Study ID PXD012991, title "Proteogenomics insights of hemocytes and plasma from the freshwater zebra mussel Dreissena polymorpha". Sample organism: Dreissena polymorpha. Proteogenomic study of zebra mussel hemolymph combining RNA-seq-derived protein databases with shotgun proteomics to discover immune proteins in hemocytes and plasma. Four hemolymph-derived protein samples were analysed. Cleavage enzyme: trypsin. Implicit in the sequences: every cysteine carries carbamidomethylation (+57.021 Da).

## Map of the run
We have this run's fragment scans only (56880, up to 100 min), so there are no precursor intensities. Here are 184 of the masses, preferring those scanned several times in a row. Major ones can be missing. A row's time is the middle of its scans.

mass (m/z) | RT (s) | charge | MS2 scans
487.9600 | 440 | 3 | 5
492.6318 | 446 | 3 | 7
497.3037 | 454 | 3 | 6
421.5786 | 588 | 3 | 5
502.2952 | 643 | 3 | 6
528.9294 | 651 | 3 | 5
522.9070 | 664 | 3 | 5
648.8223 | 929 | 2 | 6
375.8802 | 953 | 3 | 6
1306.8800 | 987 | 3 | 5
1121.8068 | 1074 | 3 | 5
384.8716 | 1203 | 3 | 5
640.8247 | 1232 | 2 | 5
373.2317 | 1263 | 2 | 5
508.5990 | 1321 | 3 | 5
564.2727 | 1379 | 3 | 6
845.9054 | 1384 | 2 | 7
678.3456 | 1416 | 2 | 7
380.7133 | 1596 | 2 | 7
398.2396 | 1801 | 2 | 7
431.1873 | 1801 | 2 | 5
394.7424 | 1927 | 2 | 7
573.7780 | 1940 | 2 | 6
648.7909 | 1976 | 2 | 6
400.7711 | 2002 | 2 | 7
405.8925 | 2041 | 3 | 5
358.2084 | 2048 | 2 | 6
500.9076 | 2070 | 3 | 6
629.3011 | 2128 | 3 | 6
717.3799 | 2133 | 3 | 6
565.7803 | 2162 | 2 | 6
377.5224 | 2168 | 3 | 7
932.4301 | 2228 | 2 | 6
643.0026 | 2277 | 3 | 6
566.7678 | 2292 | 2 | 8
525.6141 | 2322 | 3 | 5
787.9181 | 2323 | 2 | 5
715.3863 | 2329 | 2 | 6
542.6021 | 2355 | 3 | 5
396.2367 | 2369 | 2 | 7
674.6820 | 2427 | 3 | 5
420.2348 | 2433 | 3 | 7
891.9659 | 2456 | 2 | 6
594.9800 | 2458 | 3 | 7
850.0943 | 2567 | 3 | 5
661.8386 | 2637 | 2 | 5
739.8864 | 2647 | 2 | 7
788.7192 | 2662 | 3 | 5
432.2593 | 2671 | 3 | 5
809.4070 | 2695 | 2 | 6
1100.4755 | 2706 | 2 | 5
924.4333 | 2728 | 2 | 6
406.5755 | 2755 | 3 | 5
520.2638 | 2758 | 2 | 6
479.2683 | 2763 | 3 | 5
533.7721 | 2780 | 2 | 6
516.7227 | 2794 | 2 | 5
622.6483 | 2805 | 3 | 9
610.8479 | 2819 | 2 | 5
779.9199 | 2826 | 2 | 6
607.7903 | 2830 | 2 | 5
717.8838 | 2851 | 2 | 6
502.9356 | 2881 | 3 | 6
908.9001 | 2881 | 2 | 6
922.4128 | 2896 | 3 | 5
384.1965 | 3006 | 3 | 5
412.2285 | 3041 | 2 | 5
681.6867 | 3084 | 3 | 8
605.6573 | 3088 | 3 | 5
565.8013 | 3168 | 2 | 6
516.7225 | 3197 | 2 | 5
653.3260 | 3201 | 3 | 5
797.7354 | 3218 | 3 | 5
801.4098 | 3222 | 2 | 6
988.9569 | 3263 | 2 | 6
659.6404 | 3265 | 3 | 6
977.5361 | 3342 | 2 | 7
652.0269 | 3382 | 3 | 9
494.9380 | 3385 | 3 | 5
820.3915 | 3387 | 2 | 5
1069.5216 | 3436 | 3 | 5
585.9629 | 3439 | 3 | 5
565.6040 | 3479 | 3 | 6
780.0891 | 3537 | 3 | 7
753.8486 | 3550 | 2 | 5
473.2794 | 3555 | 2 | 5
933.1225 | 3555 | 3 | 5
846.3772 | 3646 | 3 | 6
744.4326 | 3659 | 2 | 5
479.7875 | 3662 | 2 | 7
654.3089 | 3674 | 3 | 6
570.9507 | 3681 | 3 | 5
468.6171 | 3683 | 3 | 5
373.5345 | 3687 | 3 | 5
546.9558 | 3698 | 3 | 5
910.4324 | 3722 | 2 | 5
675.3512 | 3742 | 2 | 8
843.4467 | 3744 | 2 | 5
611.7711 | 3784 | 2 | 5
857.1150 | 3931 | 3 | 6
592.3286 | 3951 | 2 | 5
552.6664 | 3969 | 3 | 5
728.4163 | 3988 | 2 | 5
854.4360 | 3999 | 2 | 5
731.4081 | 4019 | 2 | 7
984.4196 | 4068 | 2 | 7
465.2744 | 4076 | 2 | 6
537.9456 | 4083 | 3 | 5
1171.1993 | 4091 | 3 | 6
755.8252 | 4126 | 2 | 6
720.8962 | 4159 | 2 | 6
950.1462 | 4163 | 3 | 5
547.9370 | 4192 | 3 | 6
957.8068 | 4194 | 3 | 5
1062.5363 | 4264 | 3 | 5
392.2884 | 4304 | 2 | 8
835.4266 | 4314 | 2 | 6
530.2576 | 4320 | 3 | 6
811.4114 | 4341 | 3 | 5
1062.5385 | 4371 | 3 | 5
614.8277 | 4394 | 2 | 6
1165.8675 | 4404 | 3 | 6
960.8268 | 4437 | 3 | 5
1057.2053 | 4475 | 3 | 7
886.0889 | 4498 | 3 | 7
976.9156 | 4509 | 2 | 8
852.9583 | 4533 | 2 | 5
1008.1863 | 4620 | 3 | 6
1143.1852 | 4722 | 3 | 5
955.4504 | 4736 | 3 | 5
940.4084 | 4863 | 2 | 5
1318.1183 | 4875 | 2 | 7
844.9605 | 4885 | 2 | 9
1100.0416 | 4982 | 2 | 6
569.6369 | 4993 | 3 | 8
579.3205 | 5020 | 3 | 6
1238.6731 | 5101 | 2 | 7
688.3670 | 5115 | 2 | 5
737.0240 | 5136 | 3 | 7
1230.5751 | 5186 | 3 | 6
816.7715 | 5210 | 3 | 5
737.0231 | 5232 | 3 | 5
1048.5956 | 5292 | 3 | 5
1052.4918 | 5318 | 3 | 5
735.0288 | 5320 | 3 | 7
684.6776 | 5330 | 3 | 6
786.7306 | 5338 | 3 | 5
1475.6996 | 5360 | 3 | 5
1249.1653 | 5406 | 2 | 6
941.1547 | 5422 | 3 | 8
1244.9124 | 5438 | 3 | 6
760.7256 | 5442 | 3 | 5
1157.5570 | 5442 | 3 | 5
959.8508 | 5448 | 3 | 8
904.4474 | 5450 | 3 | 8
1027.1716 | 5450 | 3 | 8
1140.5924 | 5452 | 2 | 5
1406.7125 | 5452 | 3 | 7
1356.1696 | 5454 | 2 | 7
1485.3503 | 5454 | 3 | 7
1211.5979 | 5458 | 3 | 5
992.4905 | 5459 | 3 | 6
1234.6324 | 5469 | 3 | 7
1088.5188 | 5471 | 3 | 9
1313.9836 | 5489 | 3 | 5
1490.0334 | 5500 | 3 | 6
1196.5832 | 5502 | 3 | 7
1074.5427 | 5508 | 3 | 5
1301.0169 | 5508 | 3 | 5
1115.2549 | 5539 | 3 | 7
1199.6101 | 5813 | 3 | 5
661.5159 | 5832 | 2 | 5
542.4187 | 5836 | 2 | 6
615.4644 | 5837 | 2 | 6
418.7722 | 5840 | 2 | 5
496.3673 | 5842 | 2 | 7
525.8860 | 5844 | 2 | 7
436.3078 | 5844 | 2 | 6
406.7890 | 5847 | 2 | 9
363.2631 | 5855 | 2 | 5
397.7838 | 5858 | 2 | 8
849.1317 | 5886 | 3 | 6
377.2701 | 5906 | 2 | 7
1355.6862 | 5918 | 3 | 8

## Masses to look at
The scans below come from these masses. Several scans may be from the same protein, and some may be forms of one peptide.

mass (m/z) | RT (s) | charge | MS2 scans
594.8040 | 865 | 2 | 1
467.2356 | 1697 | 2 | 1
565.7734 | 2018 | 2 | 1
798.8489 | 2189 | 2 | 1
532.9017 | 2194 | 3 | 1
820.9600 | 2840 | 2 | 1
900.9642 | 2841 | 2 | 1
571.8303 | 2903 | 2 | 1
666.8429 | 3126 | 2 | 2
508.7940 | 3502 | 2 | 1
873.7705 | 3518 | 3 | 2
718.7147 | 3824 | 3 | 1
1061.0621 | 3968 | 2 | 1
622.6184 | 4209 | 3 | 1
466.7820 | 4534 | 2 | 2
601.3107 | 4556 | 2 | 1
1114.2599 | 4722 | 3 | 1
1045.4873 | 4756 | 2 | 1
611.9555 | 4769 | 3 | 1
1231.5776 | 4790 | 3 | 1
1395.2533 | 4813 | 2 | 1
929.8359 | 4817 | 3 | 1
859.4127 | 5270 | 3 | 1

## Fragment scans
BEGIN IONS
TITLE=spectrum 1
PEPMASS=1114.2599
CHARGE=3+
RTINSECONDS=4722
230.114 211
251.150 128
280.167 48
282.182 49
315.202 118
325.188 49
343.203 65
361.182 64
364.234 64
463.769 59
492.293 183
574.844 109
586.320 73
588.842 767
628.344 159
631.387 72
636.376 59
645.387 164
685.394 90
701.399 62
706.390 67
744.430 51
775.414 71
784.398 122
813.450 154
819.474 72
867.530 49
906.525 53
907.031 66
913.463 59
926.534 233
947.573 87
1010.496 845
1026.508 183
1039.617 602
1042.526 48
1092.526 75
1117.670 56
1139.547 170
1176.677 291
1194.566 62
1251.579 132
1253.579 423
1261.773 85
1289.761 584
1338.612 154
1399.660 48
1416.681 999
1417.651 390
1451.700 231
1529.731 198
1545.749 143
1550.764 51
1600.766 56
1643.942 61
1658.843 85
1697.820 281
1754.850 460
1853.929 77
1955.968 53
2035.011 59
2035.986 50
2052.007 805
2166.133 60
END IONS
Ranked matches:
1. TAGLKDVQLIHIPTVGPALYNEPEYEGIFR (99%)
From: Acetyl-CoA hydrolase (DPMN_118906, A0A9D4JRH9)
Explained peaks: y4 (492.293), y6 (784.398), y8 (1010.496), y9 (1139.547), y10 (1253.579), y12 (1529.731), y13 (1600.766), y14 (1697.820), y15 (1754.850), y16 (1853.929), y18 (2052.007), y18++ (1026.508), b3 (230.114), b4 (343.203), b6 (586.320), b7 (685.394), b8 (813.450), b9 (926.534), b9++ (463.769), b10 (1039.617), b11 (1176.677), b11++ (588.842), b12 (1289.761), b12++ (645.387), b14++ (744.430), b16 (1643.942), b18++ (906.525), b4-H2O (325.188), b12-H2O++ (636.376), a4 (315.202), a12 (1261.773), internal IH (251.150), internal PAL (282.182), internal LIH (364.234), b18++ 13C (907.031)

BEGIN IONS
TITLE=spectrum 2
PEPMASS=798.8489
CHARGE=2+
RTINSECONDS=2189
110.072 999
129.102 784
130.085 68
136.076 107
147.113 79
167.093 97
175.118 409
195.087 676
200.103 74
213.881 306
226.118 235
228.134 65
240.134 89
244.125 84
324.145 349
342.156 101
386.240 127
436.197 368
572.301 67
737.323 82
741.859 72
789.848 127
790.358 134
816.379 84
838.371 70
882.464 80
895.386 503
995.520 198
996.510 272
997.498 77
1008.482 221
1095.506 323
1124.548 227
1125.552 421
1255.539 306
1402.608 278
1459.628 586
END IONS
Ranked matches:
1. HGFCSLGTSVDCTR (99%)
From: Acetyl-CoA hydrolase (DPMN_118906, A0A9D4JRH9)
Explained peaks: y1 (175.118), y3 (436.197), y6 (737.323), y7 (838.371), y8 (895.386), y9 (1008.482), y10 (1095.506), y11 (1255.539), y12 (1402.608), y13 (1459.628), b2 (195.087), b3 (342.156), b3-H2O (324.145), a2 (167.093), precursor-H2O++ (789.848), Imm-H (110.072)

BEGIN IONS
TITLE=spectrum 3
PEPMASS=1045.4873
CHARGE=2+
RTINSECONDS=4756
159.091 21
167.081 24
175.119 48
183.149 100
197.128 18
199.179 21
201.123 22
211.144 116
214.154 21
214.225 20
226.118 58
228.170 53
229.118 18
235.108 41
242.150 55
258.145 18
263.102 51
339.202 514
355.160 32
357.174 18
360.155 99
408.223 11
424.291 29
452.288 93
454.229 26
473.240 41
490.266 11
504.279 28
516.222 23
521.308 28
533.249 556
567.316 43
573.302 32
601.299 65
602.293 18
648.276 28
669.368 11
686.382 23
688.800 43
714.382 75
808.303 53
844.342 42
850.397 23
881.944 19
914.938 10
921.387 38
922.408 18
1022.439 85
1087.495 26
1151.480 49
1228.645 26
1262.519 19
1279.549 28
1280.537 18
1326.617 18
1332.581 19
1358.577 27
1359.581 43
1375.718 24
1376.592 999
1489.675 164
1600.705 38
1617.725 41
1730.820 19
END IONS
Ranked matches:
1. DFPLQLPQETLCDPTCR (99%)
From: Uncharacterized protein (DPMN_026951, A0A9D4LUD5)
Explained peaks: y1 (175.119), y4 (533.249), y5 (648.276), y6 (808.303), y7 (921.387), y8 (1022.439), y9 (1151.480), y10 (1279.549), y11 (1376.592), y11++ (688.800), y12 (1489.675), y13 (1617.725), y14 (1730.820), b2 (263.102), b3 (360.155), b4 (473.240), b5 (601.299), b6 (714.382), y4-NH3 (516.222), y10-NH3 (1262.519), y11-H2O (1358.577), y13-NH3 (1600.705), a2 (235.108), a5 (573.302), a6 (686.382), internal PL-CO (183.149), internal PL (211.144), internal LQ-CO (214.154), internal PQ (226.118), internal LQ (242.150), internal PLQ (339.202), internal PQE (355.160), internal PLQL (452.288), y11-H2O 13C (1359.581)

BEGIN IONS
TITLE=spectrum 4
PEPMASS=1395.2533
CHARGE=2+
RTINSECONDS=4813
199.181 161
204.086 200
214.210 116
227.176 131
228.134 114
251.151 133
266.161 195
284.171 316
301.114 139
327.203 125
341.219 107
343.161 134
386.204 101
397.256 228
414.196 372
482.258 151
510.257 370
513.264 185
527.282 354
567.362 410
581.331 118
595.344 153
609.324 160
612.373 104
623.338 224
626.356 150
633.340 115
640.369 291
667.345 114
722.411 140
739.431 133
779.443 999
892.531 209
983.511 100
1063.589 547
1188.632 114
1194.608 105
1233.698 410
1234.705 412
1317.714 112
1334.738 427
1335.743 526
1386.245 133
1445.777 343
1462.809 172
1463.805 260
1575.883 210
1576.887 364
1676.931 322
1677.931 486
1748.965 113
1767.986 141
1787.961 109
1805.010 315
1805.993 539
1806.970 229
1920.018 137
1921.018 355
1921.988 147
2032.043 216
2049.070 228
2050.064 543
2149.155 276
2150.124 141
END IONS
Ranked matches:
1. LIADNLVEDGATLQTGIGNLPDAVLHK picked at isotope +2 (98%)
From: Acetyl-CoA hydrolase (DPMN_118906, A0A9D4JRH9)
Explained peaks: y2 (284.171), y3 (397.256), y5 (567.362), y7 (779.443), y8 (892.531), y10 (1063.589), y12 (1233.698), y13 (1334.738), y14 (1462.809), y15 (1575.883), y16 (1676.931), y18 (1805.010), y19 (1920.018), y20 (2049.070), b2 (227.176), b5 (527.282), b6 (640.369), b7 (739.431), b9 (983.511), y2-H2O (266.161), y13-NH3 (1317.714), y14-NH3 (1445.777), y18-NH3 (1787.961), y20-NH3 (2032.043), b5-NH3 (510.257), b6-NH3 (623.338), b7-NH3 (722.411), b12-H2O (1194.608), a2 (199.181), a6 (612.373), internal NL (228.134), internal LH (251.151), internal ADN (301.114), internal NLV (327.203), internal DNL (343.161), internal IADN (414.196), internal PDAVLH (633.340), y12 13C (1234.705), y13 13C (1335.743), y14 13C (1463.805), y15 13C (1576.887), y16 13C (1677.931), y19 13C (1921.018), y20 13C (2050.064)

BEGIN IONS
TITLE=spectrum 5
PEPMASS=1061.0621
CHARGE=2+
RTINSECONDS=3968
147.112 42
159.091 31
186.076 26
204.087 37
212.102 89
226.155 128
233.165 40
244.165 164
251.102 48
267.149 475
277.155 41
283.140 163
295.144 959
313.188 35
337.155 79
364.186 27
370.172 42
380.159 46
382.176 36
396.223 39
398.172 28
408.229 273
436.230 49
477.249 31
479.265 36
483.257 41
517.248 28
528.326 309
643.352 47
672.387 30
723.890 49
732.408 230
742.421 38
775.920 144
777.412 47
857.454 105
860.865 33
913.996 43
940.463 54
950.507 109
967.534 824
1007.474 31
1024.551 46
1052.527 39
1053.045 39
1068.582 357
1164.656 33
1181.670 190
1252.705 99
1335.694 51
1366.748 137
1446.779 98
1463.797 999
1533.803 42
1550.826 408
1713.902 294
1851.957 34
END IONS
Ranked matches:
1. FFIYSPNALTPQVDRQPK (99%)
From: Acetyl-CoA hydrolase (DPMN_118906, A0A9D4JRH9)
Explained peaks: y1 (147.112), y2 (244.165), y4 (528.326), y5 (643.352), y6 (742.421), y8 (967.534), y9 (1068.582), y10 (1181.670), y11 (1252.705), y12 (1366.748), y13 (1463.797), y13++ (732.408), y14 (1550.826), y14++ (775.920), y15 (1713.902), y15++ (857.454), y16++ (913.996), b2 (295.144), b3 (408.229), b8 (940.463), y2-H2O (226.155), y8-NH3 (950.507), y10-NH3 (1164.656), y13-NH3 (1446.779), y13-NH3++ (723.890), y14-NH3 (1533.803), a2 (267.149), internal PN (212.102), internal YS (251.102), internal IY (277.155), internal PNA (283.140), internal IYS (364.186), internal SPNA (370.172), internal PNAL (396.223)

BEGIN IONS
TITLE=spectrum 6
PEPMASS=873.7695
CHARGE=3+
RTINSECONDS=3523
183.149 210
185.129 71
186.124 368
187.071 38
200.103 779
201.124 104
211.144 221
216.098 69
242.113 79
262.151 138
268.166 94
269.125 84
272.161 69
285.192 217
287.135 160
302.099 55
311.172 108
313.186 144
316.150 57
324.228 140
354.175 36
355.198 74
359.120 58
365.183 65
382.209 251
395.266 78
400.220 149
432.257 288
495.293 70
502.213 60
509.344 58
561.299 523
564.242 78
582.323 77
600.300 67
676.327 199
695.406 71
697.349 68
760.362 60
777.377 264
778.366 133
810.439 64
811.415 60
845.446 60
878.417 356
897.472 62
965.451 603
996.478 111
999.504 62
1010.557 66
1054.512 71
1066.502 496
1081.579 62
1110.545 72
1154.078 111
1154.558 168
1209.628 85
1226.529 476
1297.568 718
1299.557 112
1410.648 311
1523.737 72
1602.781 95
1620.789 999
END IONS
Ranked matches:
1. GAALSLDGEGKPIIACTSTTDEGISR (99%)
From: Acetyl-CoA hydrolase (DPMN_118906, A0A9D4JRH9)
Explained peaks: y2 (262.151), y4 (432.257), y5 (561.299), y6 (676.327), y7 (777.377), y8 (878.417), y9 (965.451), y10 (1066.502), y11 (1226.529), y12 (1297.568), y13 (1410.648), y14 (1523.737), y15 (1620.789), y19++ (996.478), y21++ (1110.545), b3 (200.103), b4 (313.186), b5 (400.220), b11 (999.504), y15-H2O (1602.781), b5-H2O (382.209), b6-H2O (495.293), a4 (285.192), internal PI-CO (183.149), internal AL (185.129), internal GK (186.124), internal GE (187.071), internal LS (201.124), internal PI (211.144), internal ALS (272.161), internal DGE (302.099), internal SLD (316.150), internal PII (324.228), internal DGEG (359.120), internal PIIA (395.266)

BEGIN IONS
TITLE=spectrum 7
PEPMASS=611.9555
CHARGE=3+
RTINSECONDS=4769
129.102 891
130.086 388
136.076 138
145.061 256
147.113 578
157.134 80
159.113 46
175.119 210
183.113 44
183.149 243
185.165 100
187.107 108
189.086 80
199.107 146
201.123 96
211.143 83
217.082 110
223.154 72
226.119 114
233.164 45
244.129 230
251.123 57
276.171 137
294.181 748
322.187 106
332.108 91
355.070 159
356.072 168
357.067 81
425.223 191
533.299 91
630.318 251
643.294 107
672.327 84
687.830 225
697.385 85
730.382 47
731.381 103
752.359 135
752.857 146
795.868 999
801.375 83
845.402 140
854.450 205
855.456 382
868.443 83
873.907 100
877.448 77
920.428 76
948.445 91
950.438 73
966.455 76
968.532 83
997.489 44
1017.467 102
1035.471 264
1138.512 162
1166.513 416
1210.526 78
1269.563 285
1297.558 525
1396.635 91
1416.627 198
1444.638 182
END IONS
Ranked matches:
1. SGVSEDALREFSMMFK (99%)
From: EF-hand domain-containing protein (DPMN_155818, A0A9D4JBQ5)
Explained peaks: y1 (147.113), y2 (294.181), y3 (425.223), y5 (643.294), y10++ (630.318), y11++ (687.830), y12++ (752.359), y13++ (795.868), y14++ (845.402), y15++ (873.907), b2 (145.061), b3 (244.129), y1-H2O (129.102), y1-NH3 (130.086), y2-H2O (276.171), b3-H2O (226.119), internal SED (332.108), y12++ 13C (752.857)

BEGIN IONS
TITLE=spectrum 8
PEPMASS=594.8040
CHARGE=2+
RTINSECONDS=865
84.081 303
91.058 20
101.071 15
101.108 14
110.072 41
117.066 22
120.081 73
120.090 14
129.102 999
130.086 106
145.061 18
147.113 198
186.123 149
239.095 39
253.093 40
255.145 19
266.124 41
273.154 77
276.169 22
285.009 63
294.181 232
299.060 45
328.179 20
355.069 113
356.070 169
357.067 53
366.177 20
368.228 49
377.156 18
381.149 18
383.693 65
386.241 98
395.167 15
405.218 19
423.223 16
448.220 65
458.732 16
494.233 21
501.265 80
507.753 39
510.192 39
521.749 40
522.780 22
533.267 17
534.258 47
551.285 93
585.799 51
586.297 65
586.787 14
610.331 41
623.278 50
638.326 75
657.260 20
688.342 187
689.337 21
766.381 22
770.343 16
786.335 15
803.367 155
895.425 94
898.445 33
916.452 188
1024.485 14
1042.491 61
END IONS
Ranked matches:
1. SGKLDHQEFK (99%)
From: EF-hand domain-containing protein (DPMN_155818, A0A9D4JBQ5)
Explained peaks: y1 (147.113), y2 (294.181), y3 (423.223), y4 (551.285), y5 (688.342), y6 (803.367), y7 (916.452), y7++ (458.732), y8++ (522.780), b2 (145.061), b3 (273.154), b4 (386.241), b5 (501.265), b6 (638.326), b7 (766.381), b7++ (383.693), b8 (895.425), b8++ (448.220), b9 (1042.491), b9++ (521.749), y1-H2O (129.102), y1-NH3 (130.086), y2-H2O (276.169), y3-H2O (405.218), y4-H2O (533.267), y4-NH3 (534.258), y6-NH3 (786.335), y7-H2O (898.445), b3-H2O (255.145), b4-H2O (368.228), b9-H2O (1024.485), a2 (117.066), a6 (610.331), precursor-H2O++ (585.799), precursor-NH3++ (586.297), internal GK (186.123), internal DH (253.093), internal HQ (266.124), internal LDH (366.177), internal HQE-H2O (377.156), internal DHQ (381.149), internal HQE (395.167), internal LDHQ (494.233), internal DHQE (510.192), Imm-K-NH3 (84.081), Imm-Q (101.071), Imm-K (101.108), Imm-H (110.072), Imm-F (120.081)

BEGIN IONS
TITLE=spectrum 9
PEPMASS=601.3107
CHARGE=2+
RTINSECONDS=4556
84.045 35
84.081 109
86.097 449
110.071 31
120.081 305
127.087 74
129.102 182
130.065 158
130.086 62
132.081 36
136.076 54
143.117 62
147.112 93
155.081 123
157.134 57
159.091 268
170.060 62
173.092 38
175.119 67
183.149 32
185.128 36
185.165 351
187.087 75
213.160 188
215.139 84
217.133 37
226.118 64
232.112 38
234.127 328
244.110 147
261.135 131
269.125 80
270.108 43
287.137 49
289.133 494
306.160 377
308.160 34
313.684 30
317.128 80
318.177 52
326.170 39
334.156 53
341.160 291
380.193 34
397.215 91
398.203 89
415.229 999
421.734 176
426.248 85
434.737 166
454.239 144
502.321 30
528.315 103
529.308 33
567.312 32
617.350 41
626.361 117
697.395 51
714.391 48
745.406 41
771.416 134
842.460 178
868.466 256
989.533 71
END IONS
Ranked matches:
1. WFPGWLPGNK (99%)
From: SRCR domain-containing protein (DPMN_026700, A0A9D4LT44)
Explained peaks: y1 (147.112), y3 (318.177), y4 (415.229), y5 (528.315), y6 (714.391), y7 (771.416), y8 (868.466), y8++ (434.737), b2 (334.156), y1-H2O (129.102), y1-NH3 (130.086), y4-NH3 (398.203), a2 (306.160), internal PG-CO (127.087), internal PG (155.081), internal PGN (269.125), internal PGW (341.160), Imm-K-NH3 (84.081), Imm-L/I (86.097), Imm-F (120.081), Imm-W (159.091)

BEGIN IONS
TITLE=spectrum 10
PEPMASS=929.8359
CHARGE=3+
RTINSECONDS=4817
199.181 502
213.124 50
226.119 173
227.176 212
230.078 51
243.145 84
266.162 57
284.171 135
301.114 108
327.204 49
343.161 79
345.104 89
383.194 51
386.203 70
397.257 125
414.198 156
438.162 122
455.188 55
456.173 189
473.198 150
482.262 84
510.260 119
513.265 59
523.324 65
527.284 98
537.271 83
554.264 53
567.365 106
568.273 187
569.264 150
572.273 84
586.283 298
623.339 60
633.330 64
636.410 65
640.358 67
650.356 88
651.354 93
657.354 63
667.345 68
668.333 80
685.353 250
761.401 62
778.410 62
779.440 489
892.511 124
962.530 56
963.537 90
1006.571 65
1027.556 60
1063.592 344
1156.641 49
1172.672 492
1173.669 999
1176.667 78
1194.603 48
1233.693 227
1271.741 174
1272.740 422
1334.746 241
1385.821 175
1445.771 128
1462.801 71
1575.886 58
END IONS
Ranked matches:
1. LIADNLVEDGATLQTGIGNLPDAVLHK (99%)
From: Acetyl-CoA hydrolase (DPMN_118906, A0A9D4JRH9)
Explained peaks: y2 (284.171), y3 (397.257), y5 (567.365), y7 (779.440), y9 (1006.571), y10 (1063.592), y11 (1176.667), y12 (1233.693), y13 (1334.746), y14 (1462.801), y15 (1575.886), b2 (227.176), b5 (527.284), b6 (640.358), y2-H2O (266.162), y14-NH3 (1445.771), b5-NH3 (510.260), b6-NH3 (623.339), b12-H2O (1194.603), a2 (199.181), internal ADN (301.114), internal NLV (327.204), internal DNL (343.161), internal PDAV (383.194), internal IADN (414.198)

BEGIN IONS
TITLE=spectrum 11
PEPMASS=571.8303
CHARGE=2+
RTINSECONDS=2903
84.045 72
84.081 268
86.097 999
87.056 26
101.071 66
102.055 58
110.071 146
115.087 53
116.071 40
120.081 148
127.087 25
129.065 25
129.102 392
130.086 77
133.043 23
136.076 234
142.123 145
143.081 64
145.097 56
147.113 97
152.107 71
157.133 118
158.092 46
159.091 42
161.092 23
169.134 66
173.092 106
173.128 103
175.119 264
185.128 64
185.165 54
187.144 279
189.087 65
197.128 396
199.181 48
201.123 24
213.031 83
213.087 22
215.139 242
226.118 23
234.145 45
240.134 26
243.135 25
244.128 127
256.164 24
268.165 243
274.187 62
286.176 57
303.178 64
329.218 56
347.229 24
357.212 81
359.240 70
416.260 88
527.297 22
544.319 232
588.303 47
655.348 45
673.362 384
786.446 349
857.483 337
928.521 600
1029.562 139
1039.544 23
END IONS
Ranked matches:
1. LTAALEQLQR (99%)
From: Huntingtin interacting protein 1 (DPMN_011321, A0A9D4N3U3)
Explained peaks: y1 (175.119), y2 (303.178), y3 (416.260), y4 (544.319), y5 (673.362), y6 (786.446), y7 (857.483), y8 (928.521), y9 (1029.562), b2 (215.139), b3 (286.176), b4 (357.212), y1-NH3 (158.092), y4-NH3 (527.297), y5-H2O (655.348), b2-H2O (197.128), b3-H2O (268.165), a2 (187.144), a4 (329.218), internal AA-CO (115.087), internal AA (143.081), internal TA-CO (145.097), internal AL-CO (157.133), internal TA (173.092), internal AL (185.128), internal TAA-H2O (226.118), internal LE (243.135), internal TAA (244.128), internal AAL (256.164), Imm-E-H2O (84.045), Imm-L/I (86.097), Imm-Q (101.071), Imm-E (102.055)

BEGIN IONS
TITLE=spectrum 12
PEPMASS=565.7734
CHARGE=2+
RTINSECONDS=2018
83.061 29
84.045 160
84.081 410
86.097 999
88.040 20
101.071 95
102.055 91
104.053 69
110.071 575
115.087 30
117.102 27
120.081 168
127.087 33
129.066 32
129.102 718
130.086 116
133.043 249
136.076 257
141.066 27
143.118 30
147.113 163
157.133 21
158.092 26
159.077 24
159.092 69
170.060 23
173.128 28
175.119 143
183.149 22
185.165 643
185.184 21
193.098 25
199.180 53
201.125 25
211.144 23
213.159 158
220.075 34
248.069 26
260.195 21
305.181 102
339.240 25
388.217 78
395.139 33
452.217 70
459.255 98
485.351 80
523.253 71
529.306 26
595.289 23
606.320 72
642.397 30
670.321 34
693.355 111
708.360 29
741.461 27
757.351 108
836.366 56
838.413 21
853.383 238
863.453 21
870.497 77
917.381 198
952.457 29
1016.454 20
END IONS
Ranked matches:
1. IVCSFAM(ox)GTK picked at isotope +1 (99%)
From: Acetyl-CoA hydrolase (DPMN_118906, A0A9D4JRH9)
Explained peaks: y1 (147.113), y3 (305.181), y4 (452.217), y5 (523.253), y6 (670.321), y7 (757.351), y8 (917.381), y9 (1016.454), b2 (213.159), y1-H2O (129.102), y1-NH3 (130.086), y4-CH4SO (388.217), y5-CH4SO (459.255), y6-CH4SO (606.320), y7-CH4SO (693.355), y8-CH4SO (853.383), y9-CH4SO (952.457), a2 (185.165), internal CSF (395.139), Imm-K-NH3 (84.081), Imm-L/I (86.097), Imm-M (104.053), Imm-F (120.081), Imm-C(cam) (133.043)

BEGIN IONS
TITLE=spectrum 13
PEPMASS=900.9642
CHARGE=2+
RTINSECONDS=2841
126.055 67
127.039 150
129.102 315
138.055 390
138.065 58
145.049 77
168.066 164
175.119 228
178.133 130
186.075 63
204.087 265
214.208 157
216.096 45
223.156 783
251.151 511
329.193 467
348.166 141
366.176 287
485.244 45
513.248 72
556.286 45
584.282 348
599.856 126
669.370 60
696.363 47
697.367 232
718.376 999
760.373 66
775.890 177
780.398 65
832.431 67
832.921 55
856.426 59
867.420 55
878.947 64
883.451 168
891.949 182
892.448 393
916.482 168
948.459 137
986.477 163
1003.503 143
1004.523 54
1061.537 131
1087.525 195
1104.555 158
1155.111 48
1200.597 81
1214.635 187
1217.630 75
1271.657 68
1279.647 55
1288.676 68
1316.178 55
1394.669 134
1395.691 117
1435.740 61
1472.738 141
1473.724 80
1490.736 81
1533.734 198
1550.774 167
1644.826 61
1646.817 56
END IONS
Ranked matches:
1. HIDFALTSPYGGGRPGR (99%)
From: Small ribosomal subunit protein uS4 (DPMN_034280, A0A9D4M7K8)
Explained peaks: y1 (175.119), y3 (329.193), y9 (916.482), y10 (1003.503), y11 (1104.555), y12 (1217.630), y13 (1288.676), y14 (1435.740), y14++ (718.376), y15 (1550.774), y15++ (775.890), y16++ (832.431), b2 (251.151), b3 (366.176), b4 (513.248), b5 (584.282), b6 (697.367), b14 (1472.738), y10-NH3 (986.477), y11-NH3 (1087.525), y13-NH3 (1271.657), y15-NH3 (1533.734), y16-NH3 (1646.817), b3-H2O (348.166), b7-H2O (780.398), a2 (223.156), a5 (556.286), a6 (669.370), precursor-H2O++ (891.949), precursor-NH3++ (892.448)

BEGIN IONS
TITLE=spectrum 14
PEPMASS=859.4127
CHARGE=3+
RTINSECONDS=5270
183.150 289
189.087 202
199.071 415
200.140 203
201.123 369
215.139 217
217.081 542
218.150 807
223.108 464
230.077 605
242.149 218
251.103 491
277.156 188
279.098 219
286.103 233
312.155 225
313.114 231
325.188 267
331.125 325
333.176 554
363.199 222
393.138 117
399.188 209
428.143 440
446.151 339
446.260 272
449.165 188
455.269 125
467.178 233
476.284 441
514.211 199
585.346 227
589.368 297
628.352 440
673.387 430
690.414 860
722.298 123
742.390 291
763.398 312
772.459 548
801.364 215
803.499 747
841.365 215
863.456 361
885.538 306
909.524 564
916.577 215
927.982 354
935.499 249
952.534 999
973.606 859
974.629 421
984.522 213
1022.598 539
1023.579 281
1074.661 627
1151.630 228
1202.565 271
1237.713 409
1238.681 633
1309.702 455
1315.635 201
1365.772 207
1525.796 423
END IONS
Ranked matches:
1. GGDTDYLESLSEASEHIVNLLDAK (90%)
From: Caprin-1 dimerization domain-containing protein (DPMN_009859, A0A9D4N0E9)
Explained peaks: y2 (218.150), y3 (333.176), y4 (446.260), y6 (673.387), y7 (772.459), y8 (885.538), y9 (1022.598), y10 (1151.630), y11 (1238.681), y12 (1309.702), y14 (1525.796), y14++ (763.398), y16++ (863.456), y17++ (927.982), y18++ (984.522), b3 (230.077), b4 (331.125), b5 (446.151), b7 (722.298), y2-H2O (200.140), y2-NH3 (201.123), b4-H2O (313.114), b5-H2O (428.143)

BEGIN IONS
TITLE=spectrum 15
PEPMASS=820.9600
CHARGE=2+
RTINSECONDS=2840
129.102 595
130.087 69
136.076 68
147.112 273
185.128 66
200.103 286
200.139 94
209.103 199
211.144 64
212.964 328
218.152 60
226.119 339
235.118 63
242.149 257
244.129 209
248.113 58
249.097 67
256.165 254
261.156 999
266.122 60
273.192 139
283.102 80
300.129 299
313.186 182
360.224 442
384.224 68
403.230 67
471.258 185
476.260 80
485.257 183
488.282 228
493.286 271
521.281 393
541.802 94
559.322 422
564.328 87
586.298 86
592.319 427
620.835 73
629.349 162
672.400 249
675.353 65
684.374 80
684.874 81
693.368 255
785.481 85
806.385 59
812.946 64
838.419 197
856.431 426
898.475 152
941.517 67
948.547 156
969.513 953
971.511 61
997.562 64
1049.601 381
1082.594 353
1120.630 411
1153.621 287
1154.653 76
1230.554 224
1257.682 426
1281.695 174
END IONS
Ranked matches:
1. AAIQHATYIIAQVNK (99%)
From: Acetyl-CoA hydrolase (DPMN_118906, A0A9D4JRH9)
Explained peaks: y1 (147.112), y2 (261.156), y3 (360.224), y4 (488.282), y5 (559.322), y6 (672.400), y7 (785.481), y8 (948.547), y9 (1049.601), y10 (1120.630), y11 (1257.682), y11++ (629.349), b3 (256.165), b4 (384.224), b5 (521.281), b6 (592.319), b7 (693.368), b8 (856.431), b9 (969.513), b9++ (485.257), b10 (1082.594), b10++ (541.802), b11 (1153.621), b12 (1281.695), y1-H2O (129.102), y1-NH3 (130.087), y2-NH3 (244.129), y4-NH3 (471.258), y11-NH3++ (620.835), y12-H2O++ (684.374), y12-NH3++ (684.874), b7-H2O (675.353), b8-H2O (838.419), b9-H2O++ (476.260), a5 (493.286), a6 (564.328), a9 (941.517), internal AI (185.128), internal AQ (200.103), internal HA (209.103), internal IQ (242.149), internal QH (266.122), internal AIQ (313.186), Imm-Y (136.076)

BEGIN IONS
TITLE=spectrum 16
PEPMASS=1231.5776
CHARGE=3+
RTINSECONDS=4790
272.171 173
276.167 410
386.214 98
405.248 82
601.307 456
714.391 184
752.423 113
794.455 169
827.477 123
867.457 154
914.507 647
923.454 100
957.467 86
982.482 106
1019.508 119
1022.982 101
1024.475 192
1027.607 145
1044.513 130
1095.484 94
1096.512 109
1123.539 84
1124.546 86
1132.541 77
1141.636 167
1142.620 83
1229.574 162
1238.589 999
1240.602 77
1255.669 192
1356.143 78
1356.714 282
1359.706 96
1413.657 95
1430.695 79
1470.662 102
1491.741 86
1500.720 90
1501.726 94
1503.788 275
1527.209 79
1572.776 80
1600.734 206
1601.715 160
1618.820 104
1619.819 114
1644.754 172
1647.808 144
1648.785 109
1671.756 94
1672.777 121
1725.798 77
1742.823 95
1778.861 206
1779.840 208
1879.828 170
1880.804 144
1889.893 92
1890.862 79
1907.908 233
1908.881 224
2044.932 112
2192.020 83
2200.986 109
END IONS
Ranked matches:
1. KLYSFLDDN(deam)SFVAFHECDFTNNISLISQNPR (85%)
2. other (15%)
From: Acetyl-CoA hydrolase (DPMN_118906, A0A9D4JRH9)
Explained peaks: y2 (272.171), y3 (386.214), y5 (601.307), y6 (714.391), y7 (827.477), y8 (914.507), y9 (1027.607), y10 (1141.636), y11 (1255.669), y12 (1356.714), y13 (1503.788), y14 (1618.820), y15 (1778.861), y16 (1907.908), y17 (2044.932), y17++ (1022.982), y18 (2192.020), y18++ (1096.512), y23++ (1356.143), y24++ (1413.657), y28++ (1644.754), b3 (405.248), b6 (752.423), b7 (867.457), b8 (982.482), b12 (1430.695), b13 (1501.726), b14 (1648.785), b18++ (1095.484), y16-H2O (1889.893), y16-NH3 (1890.862), y19-NH3++ (1123.539), y14 13C (1619.819)

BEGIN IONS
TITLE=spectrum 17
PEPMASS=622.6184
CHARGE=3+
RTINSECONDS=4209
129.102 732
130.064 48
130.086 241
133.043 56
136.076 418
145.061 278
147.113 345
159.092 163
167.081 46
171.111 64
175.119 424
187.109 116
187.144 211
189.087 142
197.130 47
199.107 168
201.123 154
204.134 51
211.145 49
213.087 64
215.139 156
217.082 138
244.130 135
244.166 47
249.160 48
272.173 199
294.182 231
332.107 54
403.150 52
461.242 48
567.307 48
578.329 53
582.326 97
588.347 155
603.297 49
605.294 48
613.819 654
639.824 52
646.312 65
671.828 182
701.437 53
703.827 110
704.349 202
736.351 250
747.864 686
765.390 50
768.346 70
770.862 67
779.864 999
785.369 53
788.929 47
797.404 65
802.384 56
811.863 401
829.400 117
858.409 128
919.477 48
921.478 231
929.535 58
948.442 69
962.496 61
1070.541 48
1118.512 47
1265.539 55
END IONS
Against scan 7, the neutral mass is about 31.99 Da heavier. Shared peaks include that scan's b2, b3, y1 and y2. Shifted by that mass, divided by the ion's charge: that scan's y10++ to 646.312, y11++ to 703.827, y12++ to 768.346, y13++ to 811.863.
Ranked matches:
1. SGVSEDALREFSM(ox)M(ox)FK (90%)
From: EF-hand domain-containing protein (DPMN_155818, A0A9D4JBQ5)
Explained peaks: y1 (147.113), y2 (294.182), y10++ (646.312), y11++ (703.827), y12++ (768.346), y13++ (811.863), b2 (145.061), b3 (244.130), y1-H2O (129.102), y1-NH3 (130.086), y11-CH4SO++ (671.828), y12-CH4SO++ (736.351), y13-CH4SO++ (779.864)

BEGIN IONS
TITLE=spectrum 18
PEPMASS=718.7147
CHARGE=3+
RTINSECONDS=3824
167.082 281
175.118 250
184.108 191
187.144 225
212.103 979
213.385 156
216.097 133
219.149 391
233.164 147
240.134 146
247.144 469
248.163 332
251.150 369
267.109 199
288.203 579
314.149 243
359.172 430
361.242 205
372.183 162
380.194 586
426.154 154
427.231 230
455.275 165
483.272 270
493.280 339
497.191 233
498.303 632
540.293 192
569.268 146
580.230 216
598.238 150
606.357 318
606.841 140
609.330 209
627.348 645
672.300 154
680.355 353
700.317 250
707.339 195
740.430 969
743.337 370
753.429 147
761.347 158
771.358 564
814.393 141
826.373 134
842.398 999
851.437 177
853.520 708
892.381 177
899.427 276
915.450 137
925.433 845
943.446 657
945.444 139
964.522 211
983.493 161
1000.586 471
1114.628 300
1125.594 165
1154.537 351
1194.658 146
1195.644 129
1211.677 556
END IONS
Ranked matches:
1. VFVHGCAATPNFLLEHLTK (90%)
From: Acetyl-CoA hydrolase (DPMN_118906, A0A9D4JRH9)
Explained peaks: y2 (248.163), y3 (361.242), y4 (498.303), y5 (627.348), y6 (740.430), y7 (853.520), y8 (1000.586), y9 (1114.628), y10 (1211.677), b2 (247.144), b4 (483.272), b5 (540.293), b6 (700.317), b7 (771.358), b8 (842.398), b9 (943.446), b11 (1154.537), y5-H2O (609.330), y10-NH3 (1194.658), b9-H2O (925.433), b11-NH3++ (569.268), a2 (219.149), a4 (455.275), a9 (915.450), internal PN-CO (184.108), internal PN (212.103), internal HL (251.150), internal EH (267.109), internal PNF (359.172), internal LEH (380.194), internal HGCA (426.154), internal LLEH (493.280)

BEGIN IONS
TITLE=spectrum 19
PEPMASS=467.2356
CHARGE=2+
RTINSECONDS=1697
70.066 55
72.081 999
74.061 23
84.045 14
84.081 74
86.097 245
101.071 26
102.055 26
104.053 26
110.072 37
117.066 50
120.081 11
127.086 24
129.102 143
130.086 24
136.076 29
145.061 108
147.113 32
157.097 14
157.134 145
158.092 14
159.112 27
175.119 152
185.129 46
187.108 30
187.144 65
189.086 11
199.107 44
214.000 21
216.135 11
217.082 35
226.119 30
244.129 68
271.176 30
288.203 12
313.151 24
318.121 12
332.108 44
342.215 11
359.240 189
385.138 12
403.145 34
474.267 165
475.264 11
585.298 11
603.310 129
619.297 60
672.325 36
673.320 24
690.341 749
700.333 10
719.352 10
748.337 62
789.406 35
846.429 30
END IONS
Ranked matches:
1. SGVSEDALR (99%)
From: EF-hand domain-containing protein (DPMN_155818, A0A9D4JBQ5)
Explained peaks: y1 (175.119), y2 (288.203), y3 (359.240), y4 (474.267), y5 (603.310), y6 (690.341), y7 (789.406), y8 (846.429), b2 (145.061), b3 (244.129), y1-NH3 (158.092), y2-NH3 (271.176), y3-NH3 (342.215), y5-H2O (585.298), y6-H2O (672.325), y6-NH3 (673.320), b3-H2O (226.119), b4-H2O (313.151), a2 (117.066), a3 (216.135), internal GV-CO (129.102), internal GV (157.097), internal AL-CO (157.134), internal VS-CO (159.112), internal AL (185.129), internal VS (187.108), internal SE-CO (189.086), internal SE (217.082), internal SED (332.108), internal SEDA (403.145), Imm-V (72.081), Imm-E-H2O (84.045), Imm-L/I (86.097), Imm-E (102.055)

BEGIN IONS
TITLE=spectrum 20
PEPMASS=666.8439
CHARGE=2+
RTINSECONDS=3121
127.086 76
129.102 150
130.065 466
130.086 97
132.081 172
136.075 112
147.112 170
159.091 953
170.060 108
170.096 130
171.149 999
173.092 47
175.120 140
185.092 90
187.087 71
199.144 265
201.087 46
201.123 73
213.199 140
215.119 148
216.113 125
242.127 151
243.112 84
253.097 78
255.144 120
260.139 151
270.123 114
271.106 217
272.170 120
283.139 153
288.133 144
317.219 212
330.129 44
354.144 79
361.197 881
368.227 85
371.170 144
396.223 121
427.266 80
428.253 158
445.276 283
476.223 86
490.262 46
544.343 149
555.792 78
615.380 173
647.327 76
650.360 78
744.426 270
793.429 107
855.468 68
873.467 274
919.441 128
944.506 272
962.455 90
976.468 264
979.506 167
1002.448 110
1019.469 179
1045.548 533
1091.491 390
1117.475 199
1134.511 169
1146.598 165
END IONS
Ranked matches:
1. WTTAEEAVQGIK (99%)
From: Acetyl-CoA hydrolase (DPMN_118906, A0A9D4JRH9)
Explained peaks: y1 (147.112), y3 (317.219), y4 (445.276), y5 (544.343), y6 (615.380), y7 (744.426), y8 (873.467), y9 (944.506), y10 (1045.548), y11 (1146.598), b2 (288.133), y1-H2O (129.102), y1-NH3 (130.086), y4-H2O (427.266), y4-NH3 (428.253), b2-H2O (270.123), b3-H2O (371.170), a2 (260.139), internal AEE (330.129), Imm-W (159.091)

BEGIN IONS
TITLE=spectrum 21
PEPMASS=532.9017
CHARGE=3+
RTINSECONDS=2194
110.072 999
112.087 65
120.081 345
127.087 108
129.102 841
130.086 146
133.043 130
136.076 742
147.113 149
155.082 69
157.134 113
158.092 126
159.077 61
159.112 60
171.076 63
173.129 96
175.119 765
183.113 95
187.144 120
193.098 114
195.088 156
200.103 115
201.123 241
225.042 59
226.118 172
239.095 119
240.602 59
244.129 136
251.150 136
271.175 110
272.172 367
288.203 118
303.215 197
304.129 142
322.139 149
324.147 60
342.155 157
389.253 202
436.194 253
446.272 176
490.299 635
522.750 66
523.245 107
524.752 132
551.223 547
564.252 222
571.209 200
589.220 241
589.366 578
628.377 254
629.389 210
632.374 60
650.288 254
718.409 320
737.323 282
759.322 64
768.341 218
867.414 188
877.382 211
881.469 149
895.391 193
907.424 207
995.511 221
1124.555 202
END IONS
Same neutral mass as scan 2, at another charge and at about the same time. Shared peaks include that scan's b2, b3, y1, y3, y6 and y8.
Ranked matches:
1. HGFCSLGTSVDCTR (99%)
From: Acetyl-CoA hydrolase (DPMN_118906, A0A9D4JRH9)
Explained peaks: y1 (175.119), y3 (436.194), y4 (551.223), y5 (650.288), y6 (737.323), y8 (895.391), b2 (195.088), b3 (342.155), b5 (589.220), b7 (759.322), y1-NH3 (158.092), y8-H2O (877.382), b3-H2O (324.147), b5-H2O (571.209), Imm-H (110.072), Imm-R-NH3 (112.087), Imm-F (120.081), Imm-C(cam) (133.043)

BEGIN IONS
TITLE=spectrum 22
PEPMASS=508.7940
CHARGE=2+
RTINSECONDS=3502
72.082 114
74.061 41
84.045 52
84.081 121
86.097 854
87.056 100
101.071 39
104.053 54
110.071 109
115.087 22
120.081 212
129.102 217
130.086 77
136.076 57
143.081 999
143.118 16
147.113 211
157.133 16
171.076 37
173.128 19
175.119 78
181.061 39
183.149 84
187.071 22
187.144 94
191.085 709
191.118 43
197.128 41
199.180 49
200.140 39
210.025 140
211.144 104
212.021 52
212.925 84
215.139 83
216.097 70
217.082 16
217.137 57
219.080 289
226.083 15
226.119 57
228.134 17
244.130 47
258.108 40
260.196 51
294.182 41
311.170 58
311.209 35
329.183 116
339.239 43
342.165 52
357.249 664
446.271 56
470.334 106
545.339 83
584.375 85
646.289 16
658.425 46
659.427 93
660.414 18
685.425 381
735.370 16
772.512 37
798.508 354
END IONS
Ranked matches:
1. SMITNLPLK (99%)
From: Uncharacterized protein (DPMN_026951, A0A9D4LUD5)
Explained peaks: y1 (147.113), y2 (260.196), y3 (357.249), y4 (470.334), y5 (584.375), y6 (685.425), y7 (798.508), b2 (219.080), y1-H2O (129.102), y1-NH3 (130.086), y3-H2O (339.239), a2 (191.085), internal LP-CO (183.149), internal IT-CO (187.144), internal IT-H2O (197.128), internal NL-CO (200.140), internal LP (211.144), internal IT (215.139), internal TN (216.097), internal NL (228.134), internal ITN-H2O (311.170), internal ITN (329.183), Imm-T (74.061), Imm-K-NH3 (84.081), Imm-L/I (86.097), Imm-N (87.056), Imm-M (104.053)

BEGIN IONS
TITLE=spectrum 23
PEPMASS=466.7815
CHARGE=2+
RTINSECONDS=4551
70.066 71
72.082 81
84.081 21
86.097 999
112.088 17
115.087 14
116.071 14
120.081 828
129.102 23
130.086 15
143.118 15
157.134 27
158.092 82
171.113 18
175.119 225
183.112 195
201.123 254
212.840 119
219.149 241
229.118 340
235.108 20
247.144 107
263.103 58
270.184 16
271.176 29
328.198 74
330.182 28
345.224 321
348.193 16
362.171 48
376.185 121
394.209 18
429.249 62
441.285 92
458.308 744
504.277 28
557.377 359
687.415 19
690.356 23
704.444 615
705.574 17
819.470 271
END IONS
Ranked matches:
1. LDFVLGLR (99%)
From: Small ribosomal subunit protein uS4 (DPMN_034280, A0A9D4M7K8)
Explained peaks: y1 (175.119), y3 (345.224), y4 (458.308), y5 (557.377), y6 (704.444), y7 (819.470), b2 (229.118), b3 (376.185), y1-NH3 (158.092), y2-NH3 (271.176), y3-NH3 (328.198), y4-NH3 (441.285), y6-NH3 (687.415), a2 (201.123), a3 (348.193), internal LG-CO (143.118), internal LG (171.113), internal FV-CO (219.149), internal DF-CO (235.108), internal FV (247.144), internal DF (263.103), internal DFV (362.171), Imm-V (72.082), Imm-L/I (86.097), Imm-R-NH3 (112.088), Imm-F (120.081)

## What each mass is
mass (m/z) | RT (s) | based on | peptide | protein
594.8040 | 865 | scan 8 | SGKLDHQEFK | EF-hand domain-containing protein (A0A9D4JBQ5)
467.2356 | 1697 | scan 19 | SGVSEDALR | EF-hand domain-containing protein (A0A9D4JBQ5)
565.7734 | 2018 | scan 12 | IVCSFAM(ox)GTK picked at isotope +1 | Acetyl-CoA hydrolase (A0A9D4JRH9)
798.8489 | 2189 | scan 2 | HGFCSLGTSVDCTR | Acetyl-CoA hydrolase (A0A9D4JRH9)
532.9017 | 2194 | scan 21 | HGFCSLGTSVDCTR | Acetyl-CoA hydrolase (A0A9D4JRH9)
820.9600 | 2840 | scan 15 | AAIQHATYIIAQVNK | Acetyl-CoA hydrolase (A0A9D4JRH9)
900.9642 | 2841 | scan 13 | HIDFALTSPYGGGRPGR | Small ribosomal subunit protein uS4 (A0A9D4M7K8)
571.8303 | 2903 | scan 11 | LTAALEQLQR | Huntingtin interacting protein 1 (A0A9D4N3U3)
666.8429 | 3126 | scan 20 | WTTAEEAVQGIK | Acetyl-CoA hydrolase (A0A9D4JRH9)
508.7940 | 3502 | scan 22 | SMITNLPLK | Uncharacterized protein (A0A9D4LUD5)
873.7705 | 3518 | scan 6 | GAALSLDGEGKPIIACTSTTDEGISR | Acetyl-CoA hydrolase (A0A9D4JRH9)
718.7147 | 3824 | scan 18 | VFVHGCAATPNFLLEHLTK | Acetyl-CoA hydrolase (A0A9D4JRH9)
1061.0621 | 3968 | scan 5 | FFIYSPNALTPQVDRQPK | Acetyl-CoA hydrolase (A0A9D4JRH9)
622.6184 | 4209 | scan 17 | SGVSEDALREFSM(ox)M(ox)FK | EF-hand domain-containing protein (A0A9D4JBQ5)
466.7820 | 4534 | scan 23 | LDFVLGLR | Small ribosomal subunit protein uS4 (A0A9D4M7K8)
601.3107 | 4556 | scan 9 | WFPGWLPGNK | SRCR domain-containing protein (A0A9D4LT44)
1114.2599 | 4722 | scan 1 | TAGLKDVQLIHIPTVGPALYNEPEYEGIFR | Acetyl-CoA hydrolase (A0A9D4JRH9)
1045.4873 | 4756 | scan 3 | DFPLQLPQETLCDPTCR | Uncharacterized protein (A0A9D4LUD5)
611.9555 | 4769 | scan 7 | SGVSEDALREFSMMFK | EF-hand domain-containing protein (A0A9D4JBQ5)
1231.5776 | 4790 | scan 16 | KLYSFLDDN(deam)SFVAFHECDFTNNISLISQNPR | Acetyl-CoA hydrolase (A0A9D4JRH9)
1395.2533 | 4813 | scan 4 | LIADNLVEDGATLQTGIGNLPDAVLHK picked at isotope +2 | Acetyl-CoA hydrolase (A0A9D4JRH9)
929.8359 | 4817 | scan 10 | LIADNLVEDGATLQTGIGNLPDAVLHK | Acetyl-CoA hydrolase (A0A9D4JRH9)
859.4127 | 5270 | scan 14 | GGDTDYLESLSEASEHIVNLLDAK | Caprin-1 dimerization domain-containing protein (A0A9D4N0E9)

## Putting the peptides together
- Scans 1, 2, 4, 5, 6, 10, 12, 15, 16, 18, 20 and 21: 10 peptides of Acetyl-CoA hydrolase (DPMN_118906, A0A9D4JRH9). These scans cover residues 24-53, 58-76, 80-109, 162-190, 234-260, 299-339 and 377-402 of its 470 residues.
- Scans 3 and 22: 2 peptides of Uncharacterized protein (DPMN_026951, A0A9D4LUD5). These scans cover residues 61-77 and 114-122 of its 326 residues.
- Scans 7, 8, 17 and 19: 3 peptides of EF-hand domain-containing protein (DPMN_155818, A0A9D4JBQ5). These scans cover residues 85-100 and 107-116 of its 239 residues.
- Scans 13 and 23: 2 peptides of Small ribosomal subunit protein uS4 (DPMN_034280, A0A9D4M7K8). These scans cover residues 3-10 and 65-81 of its 101 residues.